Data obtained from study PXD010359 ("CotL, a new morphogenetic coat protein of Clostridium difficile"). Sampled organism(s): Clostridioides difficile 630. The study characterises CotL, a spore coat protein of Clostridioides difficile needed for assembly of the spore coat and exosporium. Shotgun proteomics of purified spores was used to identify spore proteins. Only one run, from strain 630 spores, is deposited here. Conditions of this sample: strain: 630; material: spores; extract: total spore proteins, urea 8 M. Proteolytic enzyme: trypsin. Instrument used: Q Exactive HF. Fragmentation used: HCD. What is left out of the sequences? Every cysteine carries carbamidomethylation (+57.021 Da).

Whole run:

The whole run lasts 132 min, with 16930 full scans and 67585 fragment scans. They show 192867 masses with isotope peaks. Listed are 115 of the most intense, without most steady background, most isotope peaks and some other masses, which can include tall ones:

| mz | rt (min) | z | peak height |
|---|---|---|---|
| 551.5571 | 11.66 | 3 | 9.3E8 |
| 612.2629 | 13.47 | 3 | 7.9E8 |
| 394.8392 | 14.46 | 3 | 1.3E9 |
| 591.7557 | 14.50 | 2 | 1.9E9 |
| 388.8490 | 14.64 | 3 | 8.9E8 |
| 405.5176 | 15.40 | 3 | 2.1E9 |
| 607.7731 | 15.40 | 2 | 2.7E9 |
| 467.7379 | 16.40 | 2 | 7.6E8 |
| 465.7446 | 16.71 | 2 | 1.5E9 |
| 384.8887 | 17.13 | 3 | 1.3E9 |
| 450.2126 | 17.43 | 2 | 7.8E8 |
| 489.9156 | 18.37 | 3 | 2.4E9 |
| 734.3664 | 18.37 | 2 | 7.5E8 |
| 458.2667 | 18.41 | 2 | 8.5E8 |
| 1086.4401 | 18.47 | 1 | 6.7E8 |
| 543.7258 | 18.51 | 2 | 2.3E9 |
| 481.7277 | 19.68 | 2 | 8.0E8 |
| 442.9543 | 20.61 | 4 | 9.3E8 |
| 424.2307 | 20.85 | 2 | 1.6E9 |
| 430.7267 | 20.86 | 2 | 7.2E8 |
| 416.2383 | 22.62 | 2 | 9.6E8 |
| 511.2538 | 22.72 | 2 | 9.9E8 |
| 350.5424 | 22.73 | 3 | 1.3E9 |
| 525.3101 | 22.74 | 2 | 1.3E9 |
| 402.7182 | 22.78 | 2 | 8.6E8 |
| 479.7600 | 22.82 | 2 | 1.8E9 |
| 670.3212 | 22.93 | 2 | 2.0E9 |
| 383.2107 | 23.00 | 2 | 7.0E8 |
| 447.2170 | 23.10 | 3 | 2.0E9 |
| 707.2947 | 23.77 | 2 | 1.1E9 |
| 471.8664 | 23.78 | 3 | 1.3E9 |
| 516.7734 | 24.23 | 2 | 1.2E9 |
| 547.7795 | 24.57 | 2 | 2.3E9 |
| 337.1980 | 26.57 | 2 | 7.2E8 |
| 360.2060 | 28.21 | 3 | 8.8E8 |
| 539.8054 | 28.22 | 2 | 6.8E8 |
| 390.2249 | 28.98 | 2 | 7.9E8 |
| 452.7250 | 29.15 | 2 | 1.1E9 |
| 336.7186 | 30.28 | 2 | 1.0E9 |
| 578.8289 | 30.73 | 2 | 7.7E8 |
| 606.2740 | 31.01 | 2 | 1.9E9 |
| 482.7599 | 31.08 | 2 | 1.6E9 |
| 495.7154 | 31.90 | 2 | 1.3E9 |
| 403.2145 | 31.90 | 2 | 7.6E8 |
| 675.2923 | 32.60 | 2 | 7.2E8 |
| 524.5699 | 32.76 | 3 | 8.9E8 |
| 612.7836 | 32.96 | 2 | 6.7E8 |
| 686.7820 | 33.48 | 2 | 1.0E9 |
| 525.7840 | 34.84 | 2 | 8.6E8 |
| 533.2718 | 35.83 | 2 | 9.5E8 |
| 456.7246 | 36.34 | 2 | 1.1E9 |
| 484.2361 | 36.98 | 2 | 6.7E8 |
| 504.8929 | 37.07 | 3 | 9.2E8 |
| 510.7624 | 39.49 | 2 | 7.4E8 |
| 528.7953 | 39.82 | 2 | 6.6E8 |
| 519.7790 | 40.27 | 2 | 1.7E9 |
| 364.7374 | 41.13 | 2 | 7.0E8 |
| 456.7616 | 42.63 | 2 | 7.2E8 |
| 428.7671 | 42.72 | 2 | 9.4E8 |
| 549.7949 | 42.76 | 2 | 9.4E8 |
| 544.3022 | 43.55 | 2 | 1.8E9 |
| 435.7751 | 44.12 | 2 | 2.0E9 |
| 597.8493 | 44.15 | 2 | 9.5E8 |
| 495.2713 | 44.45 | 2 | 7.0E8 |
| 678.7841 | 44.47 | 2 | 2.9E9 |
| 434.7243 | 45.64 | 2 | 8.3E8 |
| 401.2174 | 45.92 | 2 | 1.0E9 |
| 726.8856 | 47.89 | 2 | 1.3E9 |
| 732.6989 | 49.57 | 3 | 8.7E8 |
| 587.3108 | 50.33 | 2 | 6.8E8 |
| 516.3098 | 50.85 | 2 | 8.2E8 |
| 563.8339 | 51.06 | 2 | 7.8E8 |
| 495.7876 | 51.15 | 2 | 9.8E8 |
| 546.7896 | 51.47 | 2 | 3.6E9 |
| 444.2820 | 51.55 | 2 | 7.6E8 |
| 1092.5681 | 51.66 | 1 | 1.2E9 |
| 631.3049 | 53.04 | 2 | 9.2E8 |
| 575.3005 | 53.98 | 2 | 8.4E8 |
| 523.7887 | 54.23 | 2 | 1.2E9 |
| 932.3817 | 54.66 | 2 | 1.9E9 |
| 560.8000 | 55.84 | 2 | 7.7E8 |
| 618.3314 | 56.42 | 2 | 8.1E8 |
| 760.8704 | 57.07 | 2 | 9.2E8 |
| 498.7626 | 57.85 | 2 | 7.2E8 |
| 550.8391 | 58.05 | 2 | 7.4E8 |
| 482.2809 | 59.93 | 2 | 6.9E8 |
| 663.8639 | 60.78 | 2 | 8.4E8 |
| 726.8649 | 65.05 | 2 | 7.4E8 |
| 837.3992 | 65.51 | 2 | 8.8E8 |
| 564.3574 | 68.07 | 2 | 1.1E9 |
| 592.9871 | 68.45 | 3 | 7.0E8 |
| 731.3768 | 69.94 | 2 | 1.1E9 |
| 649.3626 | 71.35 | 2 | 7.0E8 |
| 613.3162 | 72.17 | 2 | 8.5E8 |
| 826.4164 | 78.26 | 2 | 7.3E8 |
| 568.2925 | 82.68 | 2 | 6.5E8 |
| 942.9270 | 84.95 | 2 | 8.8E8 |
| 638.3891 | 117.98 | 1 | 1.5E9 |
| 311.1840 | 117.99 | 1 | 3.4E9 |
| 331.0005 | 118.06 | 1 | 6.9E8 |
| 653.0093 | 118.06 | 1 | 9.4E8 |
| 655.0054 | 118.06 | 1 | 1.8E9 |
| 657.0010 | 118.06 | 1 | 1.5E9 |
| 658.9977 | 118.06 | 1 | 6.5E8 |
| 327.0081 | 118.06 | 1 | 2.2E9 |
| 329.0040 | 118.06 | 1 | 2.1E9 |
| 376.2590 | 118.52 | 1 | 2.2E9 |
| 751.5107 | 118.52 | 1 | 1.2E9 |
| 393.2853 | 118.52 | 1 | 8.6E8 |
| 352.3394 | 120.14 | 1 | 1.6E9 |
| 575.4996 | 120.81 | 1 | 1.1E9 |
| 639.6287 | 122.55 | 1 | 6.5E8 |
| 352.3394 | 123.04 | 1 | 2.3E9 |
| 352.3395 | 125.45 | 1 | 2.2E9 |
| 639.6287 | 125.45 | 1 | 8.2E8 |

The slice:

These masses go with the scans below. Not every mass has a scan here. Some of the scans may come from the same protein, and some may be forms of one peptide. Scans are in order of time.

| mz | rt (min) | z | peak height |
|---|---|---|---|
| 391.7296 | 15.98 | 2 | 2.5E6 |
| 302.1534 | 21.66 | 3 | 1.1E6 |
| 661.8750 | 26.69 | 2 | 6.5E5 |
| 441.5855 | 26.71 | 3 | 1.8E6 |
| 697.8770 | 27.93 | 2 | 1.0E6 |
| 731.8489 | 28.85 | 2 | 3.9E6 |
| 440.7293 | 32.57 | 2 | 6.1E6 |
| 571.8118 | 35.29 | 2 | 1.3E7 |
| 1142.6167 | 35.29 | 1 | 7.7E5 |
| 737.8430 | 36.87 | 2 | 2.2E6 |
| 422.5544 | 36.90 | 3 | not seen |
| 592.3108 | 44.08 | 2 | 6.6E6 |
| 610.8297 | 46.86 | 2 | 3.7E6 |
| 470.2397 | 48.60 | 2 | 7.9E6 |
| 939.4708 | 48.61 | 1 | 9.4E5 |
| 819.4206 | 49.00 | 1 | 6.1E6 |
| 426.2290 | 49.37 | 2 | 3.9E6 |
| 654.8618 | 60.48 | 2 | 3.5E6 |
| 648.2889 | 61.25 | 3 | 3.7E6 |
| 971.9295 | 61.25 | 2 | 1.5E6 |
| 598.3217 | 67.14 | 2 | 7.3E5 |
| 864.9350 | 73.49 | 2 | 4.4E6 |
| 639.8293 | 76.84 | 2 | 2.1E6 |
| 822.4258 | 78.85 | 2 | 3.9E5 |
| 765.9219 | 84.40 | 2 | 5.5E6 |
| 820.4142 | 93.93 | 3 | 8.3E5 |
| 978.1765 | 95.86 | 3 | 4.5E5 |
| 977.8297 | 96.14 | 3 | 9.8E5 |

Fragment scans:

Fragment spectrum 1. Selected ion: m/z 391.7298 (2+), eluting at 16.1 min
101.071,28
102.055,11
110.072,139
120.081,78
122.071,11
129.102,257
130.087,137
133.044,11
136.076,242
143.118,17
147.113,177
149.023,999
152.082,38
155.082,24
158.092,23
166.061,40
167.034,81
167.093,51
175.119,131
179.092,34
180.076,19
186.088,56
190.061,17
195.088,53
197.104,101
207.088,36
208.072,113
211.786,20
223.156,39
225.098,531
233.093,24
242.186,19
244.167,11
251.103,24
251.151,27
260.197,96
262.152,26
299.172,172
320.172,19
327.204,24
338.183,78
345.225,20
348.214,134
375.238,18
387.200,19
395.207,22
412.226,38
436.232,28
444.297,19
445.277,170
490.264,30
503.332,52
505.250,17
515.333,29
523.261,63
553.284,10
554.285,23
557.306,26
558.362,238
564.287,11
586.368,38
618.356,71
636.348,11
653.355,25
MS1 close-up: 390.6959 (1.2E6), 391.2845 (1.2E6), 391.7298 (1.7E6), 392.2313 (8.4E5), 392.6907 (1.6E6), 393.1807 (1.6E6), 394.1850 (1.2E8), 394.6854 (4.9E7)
Ions assigned: y1 +K = 147.11; y2 +L = 260.20; y4 +GQ = 445.28; y5 +I = 558.36; y6(2+) +H = 348.21; b2 +SH = 225.10; b3 +I = 338.18; b4 +G = 395.21; b5 +Q = 523.26; b6 +L = 636.35; y1-H2O = 129.10; y1-NH3 = 130.09; y2-H2O = 242.19; b2-H2O = 207.09; b3-H2O = 320.17; b5-H2O = 505.25; a2 = 197.10; internal-IGQ = 299.17; internal-HIGQ = 436.23; Imm-Q = 101.07; Imm-H = 110.07
Top hit: SHIGQLK
ID confidence: very high
Alternative assignments: -
Source protein: Probable endoribonuclease YicC (CD630_25890, Q182S9)

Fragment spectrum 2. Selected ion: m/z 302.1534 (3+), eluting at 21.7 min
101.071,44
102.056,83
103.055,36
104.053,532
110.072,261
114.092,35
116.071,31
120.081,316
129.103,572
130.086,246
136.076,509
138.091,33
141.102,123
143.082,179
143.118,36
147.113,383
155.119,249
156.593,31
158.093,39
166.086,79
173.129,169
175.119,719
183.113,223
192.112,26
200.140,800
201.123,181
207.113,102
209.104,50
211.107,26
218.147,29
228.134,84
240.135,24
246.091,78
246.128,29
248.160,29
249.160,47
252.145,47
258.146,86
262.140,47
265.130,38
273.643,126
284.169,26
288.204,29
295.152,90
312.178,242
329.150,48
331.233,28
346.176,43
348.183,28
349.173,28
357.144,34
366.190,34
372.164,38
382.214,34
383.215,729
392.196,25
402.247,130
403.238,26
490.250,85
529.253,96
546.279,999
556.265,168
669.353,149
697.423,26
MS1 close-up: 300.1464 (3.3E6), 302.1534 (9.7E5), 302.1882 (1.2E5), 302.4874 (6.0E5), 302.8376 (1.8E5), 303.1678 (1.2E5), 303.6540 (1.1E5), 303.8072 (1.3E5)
Ions assigned: y1 +R = 175.12; y2 +H = 312.18; y2(2+) = 156.59; y3 +A = 383.22; y3(2+) = 192.11; y4 +Y = 546.28; y4(2+) = 273.64; b2 +MN = 246.09; y1-NH3 = 158.09; y2-NH3 = 295.15; y3-NH3 = 366.19; y4-NH3 = 529.25; y4-NH3(2+) = 265.13; internal-NI-CO = 200.14; internal-AH = 209.10; internal-NI = 228.13; internal-YAH = 372.16; Imm-M = 104.05; Imm-H = 110.07; Imm-Y = 136.08
Top hit: MNIYAHR
ID confidence: very high
Alternative assignments: -
Source protein: Glycerophosphoryl diester phosphodiesterase (glpQ, Q18BR5)

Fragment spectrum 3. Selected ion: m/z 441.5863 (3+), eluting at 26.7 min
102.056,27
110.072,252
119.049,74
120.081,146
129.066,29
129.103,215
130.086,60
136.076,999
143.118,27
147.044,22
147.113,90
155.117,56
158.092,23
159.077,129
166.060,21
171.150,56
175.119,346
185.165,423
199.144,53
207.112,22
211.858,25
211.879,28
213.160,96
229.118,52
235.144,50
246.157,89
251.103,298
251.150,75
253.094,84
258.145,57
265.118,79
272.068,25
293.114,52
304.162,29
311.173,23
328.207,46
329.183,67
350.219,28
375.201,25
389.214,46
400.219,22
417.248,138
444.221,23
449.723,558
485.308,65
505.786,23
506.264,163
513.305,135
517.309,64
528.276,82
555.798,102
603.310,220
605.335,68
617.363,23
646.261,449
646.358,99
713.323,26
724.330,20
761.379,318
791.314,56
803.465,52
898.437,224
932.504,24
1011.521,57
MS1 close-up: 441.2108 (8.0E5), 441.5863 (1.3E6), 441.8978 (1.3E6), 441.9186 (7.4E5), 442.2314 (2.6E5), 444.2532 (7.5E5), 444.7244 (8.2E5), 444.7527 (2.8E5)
Ions assigned: y1 +R = 175.12; y3 +VD = 389.21; y4 +K = 517.31; y5 +E = 646.36; y6 +D = 761.38; y7 +H = 898.44; y7(2+) = 449.72; y8 +I = 1011.52; y8(2+) = 506.26; y9(2+) +V = 555.80; y10(2+) +V = 605.34; b2 +IV = 213.16; y1-NH3 = 158.09; a2 = 185.17; internal-VIH = 350.22; Imm-E = 102.06; Imm-H = 110.07
Top hit: IVVIHDEKVDR
ID confidence: very high
Alternative assignments: -
Source protein: Glycerophosphoryl diester phosphodiesterase (glpQ, Q18BR5)

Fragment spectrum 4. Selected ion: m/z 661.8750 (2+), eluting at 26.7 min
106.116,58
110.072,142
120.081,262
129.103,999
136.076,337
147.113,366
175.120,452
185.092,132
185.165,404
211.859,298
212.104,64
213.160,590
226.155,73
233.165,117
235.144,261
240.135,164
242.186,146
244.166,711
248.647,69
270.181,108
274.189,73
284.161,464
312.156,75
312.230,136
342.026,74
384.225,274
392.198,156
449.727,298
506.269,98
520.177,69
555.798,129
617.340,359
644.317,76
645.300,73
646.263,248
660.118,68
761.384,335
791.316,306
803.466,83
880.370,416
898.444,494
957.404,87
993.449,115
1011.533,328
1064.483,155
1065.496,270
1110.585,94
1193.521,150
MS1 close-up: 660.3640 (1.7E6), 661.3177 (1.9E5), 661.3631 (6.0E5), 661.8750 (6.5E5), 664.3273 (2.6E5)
Same neutral mass as scan 3, in a different charge state and at about the same time. The peaks in common include scan 3's b2, y1, y6, y7, y7(2+), y8, y8(2+) and y9(2+).
Ions assigned: y1 +R = 175.12; y6 = 761.38; y7 +H = 898.44; y7(2+) = 449.73; y8 +I = 1011.53; y8(2+) = 506.27; y9 +V = 1110.59; y9(2+) = 555.80; b2 +IV = 213.16; b3 +V = 312.23; a2 = 185.17; Imm-H = 110.07
Top hit: IVVIHDEKVDR
ID confidence: very high
Alternative assignments: -
Source protein: Glycerophosphoryl diester phosphodiesterase (glpQ, Q18BR5)

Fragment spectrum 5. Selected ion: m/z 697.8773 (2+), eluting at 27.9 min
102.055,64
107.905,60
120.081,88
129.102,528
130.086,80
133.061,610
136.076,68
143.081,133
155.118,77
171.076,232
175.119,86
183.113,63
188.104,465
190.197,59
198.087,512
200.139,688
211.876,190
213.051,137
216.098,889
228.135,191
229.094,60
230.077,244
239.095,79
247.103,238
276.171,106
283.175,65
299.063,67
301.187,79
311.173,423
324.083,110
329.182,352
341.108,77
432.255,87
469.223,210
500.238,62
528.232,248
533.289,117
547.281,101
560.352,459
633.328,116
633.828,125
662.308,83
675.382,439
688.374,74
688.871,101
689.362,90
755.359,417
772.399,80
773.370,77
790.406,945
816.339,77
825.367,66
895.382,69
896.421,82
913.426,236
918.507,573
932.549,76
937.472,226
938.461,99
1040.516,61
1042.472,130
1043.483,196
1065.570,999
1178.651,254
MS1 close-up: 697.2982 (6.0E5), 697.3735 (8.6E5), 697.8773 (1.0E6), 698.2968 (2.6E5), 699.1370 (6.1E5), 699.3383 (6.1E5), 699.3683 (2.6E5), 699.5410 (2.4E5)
Ions assigned: y5 = 560.35; y6 +D = 675.38; y7 +D = 790.41; y8 +K = 918.51; y9 +F = 1065.57; y9(2+) = 533.29; y10 +I = 1178.65; b2 +NT = 216.10; b3 +I = 329.18; y1-H2O = 129.10; y1-NH3 = 130.09; y7-H2O = 772.40; b2-H2O = 198.09; b3-H2O = 311.17; a2 = 188.10; a3 = 301.19; parent-H2O(2+) = 688.37; internal-FK = 276.17; Imm-F = 120.08; parent-H2O(2+) 13C = 688.87
Top hit: NTIFKDDSIGRK selected as M+1
ID confidence: very high
Alternative assignments: -
Source protein: Probable endoribonuclease YicC (CD630_25890, Q182S9)

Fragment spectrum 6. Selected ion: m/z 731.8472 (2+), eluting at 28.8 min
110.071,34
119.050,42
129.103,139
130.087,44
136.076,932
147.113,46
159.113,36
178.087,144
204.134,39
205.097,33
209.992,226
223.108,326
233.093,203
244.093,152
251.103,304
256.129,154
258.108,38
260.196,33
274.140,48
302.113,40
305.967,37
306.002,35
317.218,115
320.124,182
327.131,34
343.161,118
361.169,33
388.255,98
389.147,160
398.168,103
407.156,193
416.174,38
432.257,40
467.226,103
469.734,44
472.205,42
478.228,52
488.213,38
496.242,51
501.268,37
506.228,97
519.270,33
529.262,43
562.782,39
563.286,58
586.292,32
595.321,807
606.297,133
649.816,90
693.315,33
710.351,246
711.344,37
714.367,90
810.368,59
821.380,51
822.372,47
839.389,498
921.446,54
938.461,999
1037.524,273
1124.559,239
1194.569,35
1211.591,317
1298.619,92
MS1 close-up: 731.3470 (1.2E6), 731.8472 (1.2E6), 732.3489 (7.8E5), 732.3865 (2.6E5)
Ions assigned: y1 +K = 147.11; y3 +RE = 432.26; y4 +Y = 595.32; y5 +D = 710.35; y6 +E = 839.39; y7 +V = 938.46; y7(2+) = 469.73; y8 +V = 1037.52; y8(2+) = 519.27; y9 +S = 1124.56; y9(2+) = 562.78; y10 +S = 1211.59; y10(2+) = 606.30; y11 +S = 1298.62; y11(2+) = 649.82; b2 +YS = 251.10; y1-H2O = 129.10; y1-NH3 = 130.09; y5-NH3 = 693.32; y6-H2O = 821.38; y6-NH3 = 822.37; y10-NH3 = 1194.57; b2-H2O = 233.09; b3-H2O = 320.12; b4-H2O = 407.16; b5-H2O = 506.23; a2 = 223.11; internal-SSV-H2O = 256.13; internal-SSV = 274.14; Imm-Y = 136.08; y9(2+) 13C = 563.29
Top hit: YSSSVVEDYREK selected as M+1
ID confidence: very high
Alternative assignments: -
Source protein: Probable endoribonuclease YicC (CD630_25890, Q182S9)

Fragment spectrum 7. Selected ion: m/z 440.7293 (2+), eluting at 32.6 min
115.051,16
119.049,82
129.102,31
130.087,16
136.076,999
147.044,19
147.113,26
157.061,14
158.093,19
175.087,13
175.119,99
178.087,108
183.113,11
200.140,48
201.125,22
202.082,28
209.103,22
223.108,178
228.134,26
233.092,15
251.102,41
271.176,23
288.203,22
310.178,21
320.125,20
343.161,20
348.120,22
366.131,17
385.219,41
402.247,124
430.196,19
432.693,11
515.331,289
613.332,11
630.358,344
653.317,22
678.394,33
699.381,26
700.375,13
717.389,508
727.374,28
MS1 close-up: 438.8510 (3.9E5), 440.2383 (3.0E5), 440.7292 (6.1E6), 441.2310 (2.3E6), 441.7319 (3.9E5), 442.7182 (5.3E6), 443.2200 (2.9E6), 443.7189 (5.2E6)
Ions assigned: y1 +R = 175.12; y2 +I = 288.20; y3 +N = 402.25; y4 +I = 515.33; y5 +D = 630.36; y6 +S = 717.39; b2 +YS = 251.10; b3 +D = 366.13; y1-NH3 = 158.09; y2-NH3 = 271.18; y3-NH3 = 385.22; y5-NH3 = 613.33; y6-H2O = 699.38; b2-H2O = 233.09; b3-H2O = 348.12; a2 = 223.11; internal-IN-CO = 200.14; internal-IN = 228.13; internal-DIN = 343.16; internal-SDIN = 430.20; Imm-Y = 136.08
Top hit: YSDINIR
ID confidence: very high
Alternative assignments: -
Source protein: Probable endoribonuclease YicC (CD630_25890, Q182S9)

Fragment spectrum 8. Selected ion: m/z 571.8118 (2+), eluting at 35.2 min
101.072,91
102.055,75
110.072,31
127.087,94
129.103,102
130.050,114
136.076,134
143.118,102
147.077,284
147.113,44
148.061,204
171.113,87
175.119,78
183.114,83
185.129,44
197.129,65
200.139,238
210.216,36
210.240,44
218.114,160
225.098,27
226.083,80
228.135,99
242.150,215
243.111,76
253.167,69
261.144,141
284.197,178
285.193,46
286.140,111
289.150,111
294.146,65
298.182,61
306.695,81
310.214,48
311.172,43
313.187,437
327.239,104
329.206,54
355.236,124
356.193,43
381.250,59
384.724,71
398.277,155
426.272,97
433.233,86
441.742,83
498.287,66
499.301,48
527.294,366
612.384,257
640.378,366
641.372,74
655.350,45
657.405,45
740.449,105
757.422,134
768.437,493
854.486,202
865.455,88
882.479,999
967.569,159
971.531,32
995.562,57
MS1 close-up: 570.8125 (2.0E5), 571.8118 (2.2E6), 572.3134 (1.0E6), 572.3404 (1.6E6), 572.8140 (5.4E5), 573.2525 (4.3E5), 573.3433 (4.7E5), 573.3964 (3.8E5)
Ions assigned: y1 +E = 148.06; y2 +I = 261.14; b4 = 527.29; b5 +I = 640.38; b6 +Q = 768.44; b6(2+) = 384.72; b7 +N = 882.48; b7(2+) = 441.74; b8 +I = 995.56; b8(2+) = 498.29; y1-H2O = 130.05; b2-NH3 = 253.17; b7-NH3 = 865.46; b7-NH3(2+) = 433.23; a4 = 499.30; a5 = 612.38; a7 = 854.49; a8 = 967.57; internal-IQN = 356.19; Imm-Q = 101.07; Imm-E = 102.06
Top hit: IREQIQNIE
ID confidence: very high
Alternative assignments: -
Source protein: Probable endoribonuclease YicC (CD630_25890, Q182S9)

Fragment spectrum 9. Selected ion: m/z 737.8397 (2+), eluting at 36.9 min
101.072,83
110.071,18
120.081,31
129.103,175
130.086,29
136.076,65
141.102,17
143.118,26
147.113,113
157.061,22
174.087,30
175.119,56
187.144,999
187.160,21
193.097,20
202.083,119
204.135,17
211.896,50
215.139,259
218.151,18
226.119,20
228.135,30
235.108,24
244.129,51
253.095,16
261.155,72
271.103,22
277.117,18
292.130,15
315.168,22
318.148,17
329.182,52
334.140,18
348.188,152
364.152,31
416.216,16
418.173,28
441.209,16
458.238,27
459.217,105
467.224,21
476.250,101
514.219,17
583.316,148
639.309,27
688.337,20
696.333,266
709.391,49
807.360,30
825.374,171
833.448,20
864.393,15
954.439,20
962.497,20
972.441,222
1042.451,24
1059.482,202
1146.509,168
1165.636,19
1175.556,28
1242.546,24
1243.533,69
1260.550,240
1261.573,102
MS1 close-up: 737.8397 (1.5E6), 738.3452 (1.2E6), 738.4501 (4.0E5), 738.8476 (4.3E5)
Ions assigned: y1 +K = 147.11; y2 +N = 261.16; y3 +S = 348.19; y4 +Q = 476.25; y5 +Y = 639.31; y6 +G = 696.33; y7 +E = 825.37; y8 +F = 972.44; y9 +S = 1059.48; y10 +S = 1146.51; y11 +N = 1260.55; b2 +TL = 215.14; b3 +N = 329.18; b4 +S = 416.22; y1-H2O = 129.10; y1-NH3 = 130.09; y2-NH3 = 244.13; y4-H2O = 458.24; y4-NH3 = 459.22; y7-H2O = 807.36; y8-H2O = 954.44; y9-NH3 = 1042.45; y11-H2O = 1242.55; y11-NH3 = 1243.53; a2 = 187.14; internal-NS-CO = 174.09; internal-NS = 202.08; internal-LN = 228.14; internal-SF = 235.11; internal-FE = 277.12; internal-YQ = 292.13; internal-LNS = 315.17; internal-FEG = 334.14; internal-SFE = 364.15; Imm-Q = 101.07; Imm-F = 120.08; Imm-Y = 136.08
Top hit: TLNSSFEGYQSNK
ID confidence: high
Alternative assignments: -
Source protein: Glycerophosphoryl diester phosphodiesterase (glpQ, Q18BR5)

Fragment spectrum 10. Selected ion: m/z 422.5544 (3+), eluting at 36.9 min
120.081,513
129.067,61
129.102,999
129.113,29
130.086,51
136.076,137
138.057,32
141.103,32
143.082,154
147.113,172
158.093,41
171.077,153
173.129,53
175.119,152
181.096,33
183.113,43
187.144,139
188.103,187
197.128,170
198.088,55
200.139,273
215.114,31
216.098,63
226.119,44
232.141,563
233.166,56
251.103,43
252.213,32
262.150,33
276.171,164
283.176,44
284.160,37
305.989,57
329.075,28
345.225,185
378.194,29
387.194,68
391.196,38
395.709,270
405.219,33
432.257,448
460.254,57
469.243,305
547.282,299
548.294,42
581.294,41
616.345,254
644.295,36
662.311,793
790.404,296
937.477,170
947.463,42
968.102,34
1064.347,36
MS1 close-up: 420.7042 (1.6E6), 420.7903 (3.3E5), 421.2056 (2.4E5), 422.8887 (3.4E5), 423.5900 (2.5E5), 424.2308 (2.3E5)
Ions assigned: y1 +R = 175.12; y2 +G = 232.14; y3 +I = 345.23; y4 +S = 432.26; y5 +D = 547.28; y6 +D = 662.31; y7 +K = 790.40; y7(2+) = 395.71; y8 +F = 937.48; y8(2+) = 469.24; b2 +NT = 216.10; y1-NH3 = 158.09; y2-NH3 = 215.11; y6-H2O = 644.30; y7-NH3(2+) = 387.19; b2-H2O = 198.09; a2 = 188.10; internal-FK = 276.17; internal-FKD = 391.20; Imm-F = 120.08; Imm-R = 129.11
Top hit: NTIFKDDSIGR
ID confidence: very high
Alternative assignments: -
Source protein: Probable endoribonuclease YicC (CD630_25890, Q182S9)

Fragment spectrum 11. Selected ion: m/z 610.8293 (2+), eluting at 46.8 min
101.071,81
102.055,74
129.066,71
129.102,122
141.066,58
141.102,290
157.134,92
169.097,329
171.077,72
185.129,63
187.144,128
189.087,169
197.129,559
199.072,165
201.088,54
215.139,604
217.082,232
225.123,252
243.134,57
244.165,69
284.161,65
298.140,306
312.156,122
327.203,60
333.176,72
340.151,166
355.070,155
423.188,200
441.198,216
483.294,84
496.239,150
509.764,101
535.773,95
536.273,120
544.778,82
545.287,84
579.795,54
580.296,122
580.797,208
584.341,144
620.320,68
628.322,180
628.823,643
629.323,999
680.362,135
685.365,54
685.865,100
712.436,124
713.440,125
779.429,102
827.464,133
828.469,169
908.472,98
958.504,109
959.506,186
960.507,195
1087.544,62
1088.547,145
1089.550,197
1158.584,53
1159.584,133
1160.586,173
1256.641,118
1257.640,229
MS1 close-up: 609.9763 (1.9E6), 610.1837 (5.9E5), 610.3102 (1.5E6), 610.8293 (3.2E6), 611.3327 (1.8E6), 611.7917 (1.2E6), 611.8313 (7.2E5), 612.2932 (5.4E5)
Ions assigned: y3 +ADK = 333.18; y4 +Y = 496.24; y6 +AI = 680.36; y7 +V = 779.43; y8 +E = 908.47; b2 +LA = 185.13; y1-H2O = 129.10; y9-H2O(2+) = 509.76; y10-H2O = 1089.55; y10-H2O(2+) = 545.29; a2 = 157.13; Imm-Q = 101.07; Imm-E = 102.06
Top hit: LAQEVAIYADK
ID confidence: high
Alternative assignments: -
Source protein: Probable endoribonuclease YicC (CD630_25890, Q182S9)

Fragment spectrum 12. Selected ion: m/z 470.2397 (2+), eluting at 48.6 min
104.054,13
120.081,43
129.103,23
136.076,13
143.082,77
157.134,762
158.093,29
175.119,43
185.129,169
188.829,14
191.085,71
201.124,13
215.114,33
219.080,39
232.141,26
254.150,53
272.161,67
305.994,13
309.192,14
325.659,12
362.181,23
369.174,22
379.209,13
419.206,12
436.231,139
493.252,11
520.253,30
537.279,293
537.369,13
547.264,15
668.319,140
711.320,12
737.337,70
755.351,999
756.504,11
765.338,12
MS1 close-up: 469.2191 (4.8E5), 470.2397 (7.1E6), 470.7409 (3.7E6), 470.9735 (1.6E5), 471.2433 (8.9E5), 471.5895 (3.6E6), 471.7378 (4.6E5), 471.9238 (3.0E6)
Ions assigned: y1 +R = 175.12; y2 +G = 232.14; y3 +F = 379.21; y4 +G = 436.23; y5 +T = 537.28; y6 +M = 668.32; y7 +S = 755.35; b2 +AI = 185.13; b3 +S = 272.16; y1-NH3 = 158.09; y2-NH3 = 215.11; y3-NH3 = 362.18; y4-NH3 = 419.21; y5-NH3 = 520.25; y6-H2O(2+) = 325.66; y7-H2O = 737.34; y7-H2O(2+) = 369.17; b3-H2O = 254.15; a2 = 157.13; internal-SM-CO = 191.09; internal-IS = 201.12; internal-SM = 219.08; Imm-M = 104.05; Imm-F = 120.08
Top hit: AISMTGFGR
ID confidence: very high
Alternative assignments: -
Source protein: Probable endoribonuclease YicC (CD630_25890, Q182S9)

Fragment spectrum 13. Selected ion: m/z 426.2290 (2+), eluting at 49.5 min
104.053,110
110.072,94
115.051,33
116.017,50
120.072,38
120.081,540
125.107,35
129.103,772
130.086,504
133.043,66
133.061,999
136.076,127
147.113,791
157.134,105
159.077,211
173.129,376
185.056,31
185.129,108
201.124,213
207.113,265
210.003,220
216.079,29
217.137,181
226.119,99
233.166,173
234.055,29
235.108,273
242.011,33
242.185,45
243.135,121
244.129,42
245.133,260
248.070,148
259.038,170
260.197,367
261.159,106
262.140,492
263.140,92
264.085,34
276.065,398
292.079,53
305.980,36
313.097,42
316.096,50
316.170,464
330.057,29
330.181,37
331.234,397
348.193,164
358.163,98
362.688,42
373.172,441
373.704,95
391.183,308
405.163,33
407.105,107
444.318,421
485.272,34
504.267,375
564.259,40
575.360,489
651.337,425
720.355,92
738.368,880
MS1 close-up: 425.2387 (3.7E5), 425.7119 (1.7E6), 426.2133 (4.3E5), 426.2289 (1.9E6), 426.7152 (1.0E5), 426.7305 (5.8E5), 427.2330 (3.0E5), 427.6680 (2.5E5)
Ions assigned: y1 +K = 147.11; y2 +D = 262.14; y3 +E = 391.18; y4 +L = 504.27; y5 +F = 651.34; y6 +S = 738.37; b2 +IS = 201.12; b3 +F = 348.19; y1-H2O = 129.10; y1-NH3 = 130.09; y2-H2O = 244.13; y3-H2O = 373.17; y6-H2O = 720.36; b3-H2O = 330.18; a2 = 173.13; internal-SF-CO = 207.11; internal-FL-CO = 233.17; internal-SF = 235.11; internal-LE = 243.14; internal-FL = 261.16; internal-LED = 358.16; Imm-F = 120.08
Top hit: ISFLEDK
ID confidence: very high
Alternative assignments: -
Source protein: Probable endoribonuclease YicC (CD630_25890, Q182S9)
Apparently also in the isolation window: DCMLALK [z=2] - y2 = 260.20; b2 = 276.07; y3 = 331.23; b3 = 407.11; y4 = 444.32; y5 = 575.36

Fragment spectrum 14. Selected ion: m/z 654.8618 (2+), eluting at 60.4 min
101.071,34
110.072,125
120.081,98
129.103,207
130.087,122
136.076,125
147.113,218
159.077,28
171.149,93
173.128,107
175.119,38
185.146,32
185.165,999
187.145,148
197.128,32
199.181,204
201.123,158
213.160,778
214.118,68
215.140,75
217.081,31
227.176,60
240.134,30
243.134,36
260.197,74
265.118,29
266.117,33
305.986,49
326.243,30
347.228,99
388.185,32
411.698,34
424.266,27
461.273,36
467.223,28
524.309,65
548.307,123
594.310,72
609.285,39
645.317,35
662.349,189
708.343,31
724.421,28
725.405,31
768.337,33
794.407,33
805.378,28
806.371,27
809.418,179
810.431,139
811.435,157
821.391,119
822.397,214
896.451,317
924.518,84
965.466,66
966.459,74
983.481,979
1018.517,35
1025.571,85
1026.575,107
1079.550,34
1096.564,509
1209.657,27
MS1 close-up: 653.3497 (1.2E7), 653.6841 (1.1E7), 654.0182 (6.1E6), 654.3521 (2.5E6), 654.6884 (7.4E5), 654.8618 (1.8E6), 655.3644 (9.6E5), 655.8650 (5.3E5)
Ions assigned: y1 +K = 147.11; y2 +L = 260.20; y3 +S = 347.23; y4 +N = 461.27; y5 +S = 548.31; y6 +N = 662.35; y7 +F = 809.42; y8 +S = 896.45; y9 +S = 983.48; y10 +I = 1096.56; y11 +L = 1209.66; b2 +VL = 213.16; b3 +I = 326.24; y1-H2O = 129.10; y1-NH3 = 130.09; y6-NH3 = 645.32; y9-H2O = 965.47; y9-NH3 = 966.46; y10-NH3 = 1079.55; a2 = 185.17; internal-IS-CO = 173.13; internal-LI-CO = 199.18; internal-IS = 201.12; internal-LI = 227.18; Imm-F = 120.08
Top hit: VLISSFNSNSLK
ID confidence: very high
Alternative assignments: -
Source protein: Glycerophosphoryl diester phosphodiesterase (glpQ, Q18BR5)

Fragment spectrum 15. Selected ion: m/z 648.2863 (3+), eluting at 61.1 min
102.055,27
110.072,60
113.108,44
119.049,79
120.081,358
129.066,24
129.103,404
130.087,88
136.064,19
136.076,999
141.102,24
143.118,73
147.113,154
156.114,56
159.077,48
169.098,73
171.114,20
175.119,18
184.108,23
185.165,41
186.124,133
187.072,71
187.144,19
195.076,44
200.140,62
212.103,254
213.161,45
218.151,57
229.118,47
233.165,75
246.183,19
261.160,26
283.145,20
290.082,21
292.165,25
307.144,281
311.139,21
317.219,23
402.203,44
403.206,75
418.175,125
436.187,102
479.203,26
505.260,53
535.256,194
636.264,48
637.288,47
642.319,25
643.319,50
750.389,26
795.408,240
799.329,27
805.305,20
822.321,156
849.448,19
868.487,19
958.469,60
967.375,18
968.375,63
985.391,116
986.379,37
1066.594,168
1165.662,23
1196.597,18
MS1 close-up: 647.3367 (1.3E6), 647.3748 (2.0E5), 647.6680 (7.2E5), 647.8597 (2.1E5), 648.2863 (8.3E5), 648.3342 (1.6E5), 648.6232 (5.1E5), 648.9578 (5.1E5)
Ions assigned: y1 +K = 147.11; y2 +C = 307.14; y3 +E = 436.19; y4 +V = 535.26; y6 +FL = 795.41; y7 +Y = 958.47; b2 +GE = 187.07; b7 = 822.32; b8 +Y = 985.39; y1-H2O = 129.10; y1-NH3 = 130.09; y3-H2O = 418.18; b7-NH3 = 805.31; b8-H2O = 967.38; a2 = 159.08; internal-LV-CO = 185.17; internal-LV = 213.16; internal-VE = 229.12; internal-FL-CO = 233.17; internal-FL = 261.16; internal-YF-CO = 283.15; internal-EC = 290.08; internal-YK = 292.17; internal-YF = 311.14; Imm-E = 102.06; Imm-F = 120.08; Imm-Y = 136.08
Top hit: GEYKDDNYYFLVECK
ID confidence: very high
Alternative assignments: -
Source protein: Probable endoribonuclease YicC (CD630_25890, Q182S9)

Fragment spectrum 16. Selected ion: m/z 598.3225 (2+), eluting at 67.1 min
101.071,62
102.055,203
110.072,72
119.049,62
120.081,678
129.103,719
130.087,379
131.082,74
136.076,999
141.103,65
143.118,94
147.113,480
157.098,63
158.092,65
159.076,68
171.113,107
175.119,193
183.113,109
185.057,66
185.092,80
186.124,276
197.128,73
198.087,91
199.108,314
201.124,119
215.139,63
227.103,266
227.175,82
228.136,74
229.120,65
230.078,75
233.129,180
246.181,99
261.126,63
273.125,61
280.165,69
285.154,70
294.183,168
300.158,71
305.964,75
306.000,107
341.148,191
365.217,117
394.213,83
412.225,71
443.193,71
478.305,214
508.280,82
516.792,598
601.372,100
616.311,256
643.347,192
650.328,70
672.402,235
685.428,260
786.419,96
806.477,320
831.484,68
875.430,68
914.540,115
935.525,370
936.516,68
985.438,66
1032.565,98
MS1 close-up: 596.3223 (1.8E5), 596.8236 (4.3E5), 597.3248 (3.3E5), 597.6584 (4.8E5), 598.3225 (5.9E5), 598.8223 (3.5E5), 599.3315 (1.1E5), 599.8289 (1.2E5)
Ions assigned: y1 +K = 147.11; y2 +F = 294.18; y3 +A = 365.22; y4 +L = 478.31; y7 +NTI = 806.48; y8 +E = 935.53; y9 +P = 1032.57; y9(2+) = 516.79; b2 +YP = 261.13; y1-H2O = 129.10; y1-NH3 = 130.09; y9-NH3(2+) = 508.28; a2 = 233.13; internal-TI-H2O = 197.13; internal-PE-CO = 199.11; internal-TI = 215.14; internal-PE = 227.10; internal-IL = 227.18; internal-PEN = 341.15; Imm-E = 102.06; Imm-F = 120.08; Imm-Y = 136.08
Top hit: YPENTILAFK
ID confidence: high
Alternative assignments: -
Source protein: Glycerophosphoryl diester phosphodiesterase (glpQ, Q18BR5)

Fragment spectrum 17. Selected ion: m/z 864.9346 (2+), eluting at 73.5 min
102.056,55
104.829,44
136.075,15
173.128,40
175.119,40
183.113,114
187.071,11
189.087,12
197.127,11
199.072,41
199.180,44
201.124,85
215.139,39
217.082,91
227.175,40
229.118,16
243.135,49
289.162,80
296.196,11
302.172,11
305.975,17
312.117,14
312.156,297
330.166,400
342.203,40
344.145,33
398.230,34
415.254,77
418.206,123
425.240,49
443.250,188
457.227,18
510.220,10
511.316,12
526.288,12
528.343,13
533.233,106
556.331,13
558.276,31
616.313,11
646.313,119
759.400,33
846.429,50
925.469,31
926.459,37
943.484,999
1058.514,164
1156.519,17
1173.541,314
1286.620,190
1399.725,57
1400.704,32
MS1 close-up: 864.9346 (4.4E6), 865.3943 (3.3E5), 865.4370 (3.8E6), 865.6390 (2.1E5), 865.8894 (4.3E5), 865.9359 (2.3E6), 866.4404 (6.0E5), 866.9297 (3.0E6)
Ions assigned: y1 +R = 175.12; y2 +N = 289.16; y3 +E = 418.21; y4 +D = 533.23; y5 +I = 646.31; y6 +I = 759.40; y7 +S = 846.43; y8 +P = 943.48; y9 +D = 1058.51; y10 +D = 1173.54; y11 +L = 1286.62; y12 +L = 1399.73; b2 +IS = 201.12; b3 +E = 330.17; b4 +L = 443.25; b5 +L = 556.33; y8-H2O = 925.47; y8-NH3 = 926.46; y10-NH3 = 1156.52; b2-H2O = 183.11; b3-H2O = 312.16; b4-H2O = 425.24; a2 = 173.13; a3 = 302.17; a4 = 415.25; a5 = 528.34; internal-SE-CO = 189.09; internal-SE-H2O = 199.07; internal-LL-CO = 199.18; internal-EL-CO = 215.14; internal-SE = 217.08; internal-LL = 227.18; internal-LD = 229.12; internal-EL = 243.14; internal-LLD = 342.20; internal-LDD = 344.15; internal-LLDD = 457.23; internal-PSIID = 526.29; Imm-E = 102.06
Top hit: ISELLDDPSIIDENR
ID confidence: very high
Alternative assignments: -
Source protein: Probable endoribonuclease YicC (CD630_25890, Q182S9)

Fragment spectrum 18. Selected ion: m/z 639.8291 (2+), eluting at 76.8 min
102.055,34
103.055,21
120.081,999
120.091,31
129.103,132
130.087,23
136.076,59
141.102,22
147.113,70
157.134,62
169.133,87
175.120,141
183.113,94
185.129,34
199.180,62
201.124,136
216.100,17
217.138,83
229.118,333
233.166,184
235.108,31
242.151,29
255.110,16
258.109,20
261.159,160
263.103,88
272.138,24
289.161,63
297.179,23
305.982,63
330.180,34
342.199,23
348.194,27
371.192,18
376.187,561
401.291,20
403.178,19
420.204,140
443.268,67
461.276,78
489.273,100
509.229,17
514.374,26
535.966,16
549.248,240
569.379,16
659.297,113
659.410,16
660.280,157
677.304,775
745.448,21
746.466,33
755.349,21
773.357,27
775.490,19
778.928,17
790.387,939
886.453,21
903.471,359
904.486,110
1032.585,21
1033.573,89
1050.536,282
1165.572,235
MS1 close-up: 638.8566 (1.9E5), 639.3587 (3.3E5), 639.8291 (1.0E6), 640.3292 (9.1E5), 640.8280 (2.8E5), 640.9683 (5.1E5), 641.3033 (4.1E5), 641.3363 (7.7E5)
Ions assigned: y1 +R = 175.12; y2 +N = 289.16; y3 +M = 420.20; y4 +E = 549.25; y5 +Q = 677.30; y6 +I = 790.39; y7 +L = 903.47; y8 +F = 1050.54; y9 +D = 1165.57; b2 +ID = 229.12; b3 +F = 376.19; b4 +L = 489.27; y2-NH3 = 272.14; y3-NH3 = 403.18; y5-H2O = 659.30; y5-NH3 = 660.28; y6-NH3 = 773.36; y7-NH3 = 886.45; a2 = 201.12; a3 = 348.19; a4 = 461.28; internal-FL-CO = 233.17; internal-DF-CO = 235.11; internal-IQ = 242.15; internal-QE = 258.11; internal-FL = 261.16; internal-DF = 263.10; internal-IQE = 371.19; Imm-E = 102.06; Imm-F = 120.08
Top hit: IDFLIQEMNR
ID confidence: very high
Alternative assignments: -
Source protein: Probable endoribonuclease YicC (CD630_25890, Q182S9)

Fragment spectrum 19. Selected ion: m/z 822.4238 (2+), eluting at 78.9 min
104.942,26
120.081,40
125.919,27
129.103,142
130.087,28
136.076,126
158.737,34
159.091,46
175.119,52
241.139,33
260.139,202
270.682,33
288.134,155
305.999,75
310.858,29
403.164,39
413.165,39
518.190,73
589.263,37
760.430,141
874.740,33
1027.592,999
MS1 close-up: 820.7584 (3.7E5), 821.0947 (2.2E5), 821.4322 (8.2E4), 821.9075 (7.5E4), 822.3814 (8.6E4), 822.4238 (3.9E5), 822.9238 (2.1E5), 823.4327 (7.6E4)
Ions assigned: y1 +R = 175.12; y8 = 760.43; y11 +PGL = 1027.59; b2 +TW = 288.13; b3 +D = 403.16; b4 +D = 518.19; a2 = 260.14; Imm-W = 159.09
Top hit: TWDDVPGLGGSTVALR
ID confidence: high
Alternative assignments: -
Source protein: Pro-Pro endopeptidase (zmp1, Q183R7)

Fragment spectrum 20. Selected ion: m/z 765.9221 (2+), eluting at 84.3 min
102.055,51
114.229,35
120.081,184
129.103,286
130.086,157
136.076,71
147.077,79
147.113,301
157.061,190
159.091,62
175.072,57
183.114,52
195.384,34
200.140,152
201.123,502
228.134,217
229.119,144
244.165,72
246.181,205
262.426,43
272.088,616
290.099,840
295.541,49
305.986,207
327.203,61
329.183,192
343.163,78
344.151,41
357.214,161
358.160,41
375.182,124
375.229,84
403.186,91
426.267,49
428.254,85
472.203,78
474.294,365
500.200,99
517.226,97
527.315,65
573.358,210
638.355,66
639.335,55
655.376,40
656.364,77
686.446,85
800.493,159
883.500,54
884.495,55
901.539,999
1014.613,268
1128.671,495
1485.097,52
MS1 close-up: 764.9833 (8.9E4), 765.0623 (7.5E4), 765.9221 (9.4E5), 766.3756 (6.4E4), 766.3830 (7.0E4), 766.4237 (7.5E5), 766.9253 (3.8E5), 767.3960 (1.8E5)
Ions assigned: y1 +K = 147.11; y2 +V = 246.18; y3 +E = 375.23; y4 +V = 474.29; y5 +V = 573.36; y6 +L = 686.45; y7 +N = 800.49; y8 +T = 901.54; y9 +I = 1014.61; y10 +N = 1128.67; b2 +SS = 175.07; b3 +D = 290.10; b4 +I = 403.19; b5 +N = 517.23; y1-H2O = 129.10; y1-NH3 = 130.09; y3-H2O = 357.21; y8-NH3 = 884.50; b2-H2O = 157.06; b3-H2O = 272.09; b5-NH3 = 500.20; a2 = 147.08; internal-IN-CO = 200.14; internal-DI-CO = 201.12; internal-IN = 228.13; internal-DI = 229.12; internal-NLV = 327.20; internal-NIT = 329.18; internal-DIN = 343.16; internal-TNLV = 428.25; Imm-E = 102.06
Top hit: SSDINITNLVVEVK
ID confidence: very high
Alternative assignments: -
Source protein: Probable endoribonuclease YicC (CD630_25890, Q182S9)

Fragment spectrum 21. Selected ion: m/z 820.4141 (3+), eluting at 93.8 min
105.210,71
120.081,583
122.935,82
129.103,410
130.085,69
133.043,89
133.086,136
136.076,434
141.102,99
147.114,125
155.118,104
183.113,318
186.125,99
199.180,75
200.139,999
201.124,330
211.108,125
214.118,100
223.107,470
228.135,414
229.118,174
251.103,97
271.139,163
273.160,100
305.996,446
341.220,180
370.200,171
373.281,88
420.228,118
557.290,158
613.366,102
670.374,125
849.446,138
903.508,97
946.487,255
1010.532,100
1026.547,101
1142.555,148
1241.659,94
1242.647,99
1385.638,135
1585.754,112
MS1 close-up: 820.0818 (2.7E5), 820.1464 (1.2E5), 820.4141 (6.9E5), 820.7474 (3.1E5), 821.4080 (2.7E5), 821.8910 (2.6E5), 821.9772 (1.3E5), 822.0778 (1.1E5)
Ions assigned: y1 +K = 147.11; y3 +CL = 420.23; y4 +H = 557.29; y5 +L = 670.37; y9 = 1142.56; y11 +NE = 1385.64; y13 +TV = 1585.75; b2 +NL = 228.14; b3 +L = 341.22; y1-H2O = 129.10; y1-NH3 = 130.09; b2-NH3 = 211.11; a2 = 200.14; internal-GVN = 271.14; Imm-C(cam) = 133.04; Imm-Y = 136.08
Top hit: NLLGVNVYTVNEEDDILHCLK selected as M+1
ID confidence: low
Alternative assignments: NLLGVNVYTVNEEDDIIHCLK selected as M+1 (low)
The sequence fits with Ile and with Leu.
Source protein: Glycerophosphoryl diester phosphodiesterase (glpQ, Q18BR5)

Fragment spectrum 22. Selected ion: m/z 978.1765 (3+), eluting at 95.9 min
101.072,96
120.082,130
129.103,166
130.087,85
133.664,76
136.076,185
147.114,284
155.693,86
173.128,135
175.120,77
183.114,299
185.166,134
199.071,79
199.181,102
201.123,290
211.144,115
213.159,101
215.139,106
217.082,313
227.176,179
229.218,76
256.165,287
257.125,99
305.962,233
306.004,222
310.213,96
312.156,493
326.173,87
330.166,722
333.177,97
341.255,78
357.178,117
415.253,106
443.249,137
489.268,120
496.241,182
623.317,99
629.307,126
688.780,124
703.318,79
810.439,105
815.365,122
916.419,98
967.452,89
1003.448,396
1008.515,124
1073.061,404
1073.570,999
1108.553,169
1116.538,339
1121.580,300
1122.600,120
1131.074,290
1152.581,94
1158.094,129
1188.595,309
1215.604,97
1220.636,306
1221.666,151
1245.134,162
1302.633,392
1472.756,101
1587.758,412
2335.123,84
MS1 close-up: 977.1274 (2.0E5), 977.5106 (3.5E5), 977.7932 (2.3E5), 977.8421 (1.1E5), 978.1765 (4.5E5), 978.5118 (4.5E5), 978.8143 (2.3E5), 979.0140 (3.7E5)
Ions assigned: y1 +K = 147.11; y3 +AD = 333.18; y4 +Y = 496.24; y10 = 1108.55; y19(2+) = 1073.57; y20(2+) +D = 1131.07; y21(2+) +D = 1188.60; y22(2+) +L = 1245.13; b2 +IS = 201.12; b3 +E = 330.17; b4 +L = 443.25; y1-H2O = 129.10; y1-NH3 = 130.09; b2-H2O = 183.11; b3-H2O = 312.16; a2 = 173.13; a4 = 415.25; Imm-Y = 136.08
Top hit: ISELLDDPSIIDENRLAQ[Deamidated]EVAIYADK selected as M+1
ID confidence: moderate
Alternative assignments: ISELLDDPSIIDEN[Deamidated]RLAQEVAIYADK selected as M+1 (very low)
Source protein: Probable endoribonuclease YicC (CD630_25890, Q182S9)

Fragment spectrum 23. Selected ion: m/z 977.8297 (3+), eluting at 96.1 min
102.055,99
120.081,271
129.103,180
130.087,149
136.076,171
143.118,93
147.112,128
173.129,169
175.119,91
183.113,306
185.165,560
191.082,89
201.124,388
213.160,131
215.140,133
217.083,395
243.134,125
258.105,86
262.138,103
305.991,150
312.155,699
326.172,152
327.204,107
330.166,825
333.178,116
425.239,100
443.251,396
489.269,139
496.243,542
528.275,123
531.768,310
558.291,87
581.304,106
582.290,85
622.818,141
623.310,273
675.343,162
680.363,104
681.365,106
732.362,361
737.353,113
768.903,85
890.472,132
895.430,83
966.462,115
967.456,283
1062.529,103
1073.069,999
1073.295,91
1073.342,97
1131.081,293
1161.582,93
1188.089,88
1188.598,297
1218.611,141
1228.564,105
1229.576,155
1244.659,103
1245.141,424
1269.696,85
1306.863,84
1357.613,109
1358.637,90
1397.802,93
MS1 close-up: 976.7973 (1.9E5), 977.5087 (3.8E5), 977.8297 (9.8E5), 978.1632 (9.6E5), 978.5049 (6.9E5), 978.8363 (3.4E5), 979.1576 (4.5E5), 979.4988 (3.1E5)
Ions assigned: y1 +K = 147.11; y2 +D = 262.14; y3 +A = 333.18; y4 +Y = 496.24; y6 +AI = 680.36; y20(2+) = 1131.08; y21(2+) +D = 1188.60; y22(2+) +L = 1245.14; b2 +IS = 201.12; b3 +E = 330.17; b4 +L = 443.25; b22(2+) = 1218.61; y1-H2O = 129.10; y1-NH3 = 130.09; y8-H2O = 890.47; b2-H2O = 183.11; b3-H2O = 312.16; b4-H2O = 425.24; a2 = 173.13; internal-EL-CO = 215.14; internal-SE = 217.08; internal-EL = 243.13; Imm-E = 102.06; Imm-Y = 136.08
Top hit: ISELLDDPSIIDEN[Deamidated]RLAQEVAIYADK
ID confidence: very low
Alternative assignments: ISELLDDPSIIDENRLAQ[Deamidated]EVAIYADK (very low)
Localization is not certain.
Source protein: Probable endoribonuclease YicC (CD630_25890, Q182S9), if the peptide is right

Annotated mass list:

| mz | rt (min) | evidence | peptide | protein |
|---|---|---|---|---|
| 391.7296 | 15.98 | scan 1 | SHIGQLK | CD630_25890 |
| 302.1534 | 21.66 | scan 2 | MNIYAHR | glpQ |
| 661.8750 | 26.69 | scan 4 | IVVIHDEKVDR | glpQ |
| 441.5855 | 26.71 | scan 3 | IVVIHDEKVDR | glpQ |
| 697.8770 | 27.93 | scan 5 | NTIFKDDSIGRK selected as M+1 | CD630_25890 |
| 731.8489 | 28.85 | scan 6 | YSSSVVEDYREK selected as M+1 | CD630_25890 |
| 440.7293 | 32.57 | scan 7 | YSDINIR | CD630_25890 |
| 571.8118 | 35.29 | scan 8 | IREQIQNIE | CD630_25890 |
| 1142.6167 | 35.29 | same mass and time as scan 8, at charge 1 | IREQIQNIE | CD630_25890 |
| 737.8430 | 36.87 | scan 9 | TLNSSFEGYQSNK | glpQ |
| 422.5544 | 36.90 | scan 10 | NTIFKDDSIGR | CD630_25890 |
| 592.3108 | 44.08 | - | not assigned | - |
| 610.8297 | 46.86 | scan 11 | LAQEVAIYADK | CD630_25890 |
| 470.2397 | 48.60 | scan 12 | AISMTGFGR | CD630_25890 |
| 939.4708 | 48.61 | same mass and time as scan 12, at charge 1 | AISMTGFGR | CD630_25890 |
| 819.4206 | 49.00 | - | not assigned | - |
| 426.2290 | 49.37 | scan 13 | ISFLEDK | CD630_25890 |
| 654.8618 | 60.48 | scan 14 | VLISSFNSNSLK | glpQ |
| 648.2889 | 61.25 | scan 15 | GEYKDDNYYFLVECK | CD630_25890 |
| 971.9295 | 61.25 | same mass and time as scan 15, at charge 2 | GEYKDDNYYFLVECK | CD630_25890 |
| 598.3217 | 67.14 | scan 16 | YPENTILAFK | glpQ |
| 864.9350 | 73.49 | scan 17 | ISELLDDPSIIDENR | CD630_25890 |
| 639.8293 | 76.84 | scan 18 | IDFLIQEMNR | CD630_25890 |
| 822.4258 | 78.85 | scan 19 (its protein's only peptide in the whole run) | TWDDVPGLGGSTVALR | zmp1 (rests on one peptide) |
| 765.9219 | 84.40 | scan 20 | SSDINITNLVVEVK | CD630_25890 |
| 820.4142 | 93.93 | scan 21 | NLLGVNVYTVNEEDDILHCLK selected as M+1 (I or L uncertain) | glpQ |
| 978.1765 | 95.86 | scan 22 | ISELLDDPSIIDENRLAQ[Deamidated]EVAIYADK selected as M+1 (uncertain) | CD630_25890 |
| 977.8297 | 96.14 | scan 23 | ISELLDDPSIIDEN[Deamidated]RLAQEVAIYADK (only a guess) | CD630_25890, if the peptide is right |

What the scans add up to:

- Scans 1, 5, 6, 7, 8, 10, 11, 12, 13, 15, 17, 18, 20 and 22: 14 peptides of Probable endoribonuclease YicC (CD630_25890, Q182S9). These scans cover residues 2-25, 31-37, 42-48, 176-187, 192-217, 229-257, 266-279 and 285-293 of its 293 residues. Scan 23 may belong here too.
- Scans 2, 3, 4, 9, 14, 16 and 21: 6 peptides of Glycerophosphoryl diester phosphodiesterase (glpQ, Q18BR5). These scans cover residues 1-7, 13-22, 44-54, 72-84, 136-147 and 199-219 of its 243 residues.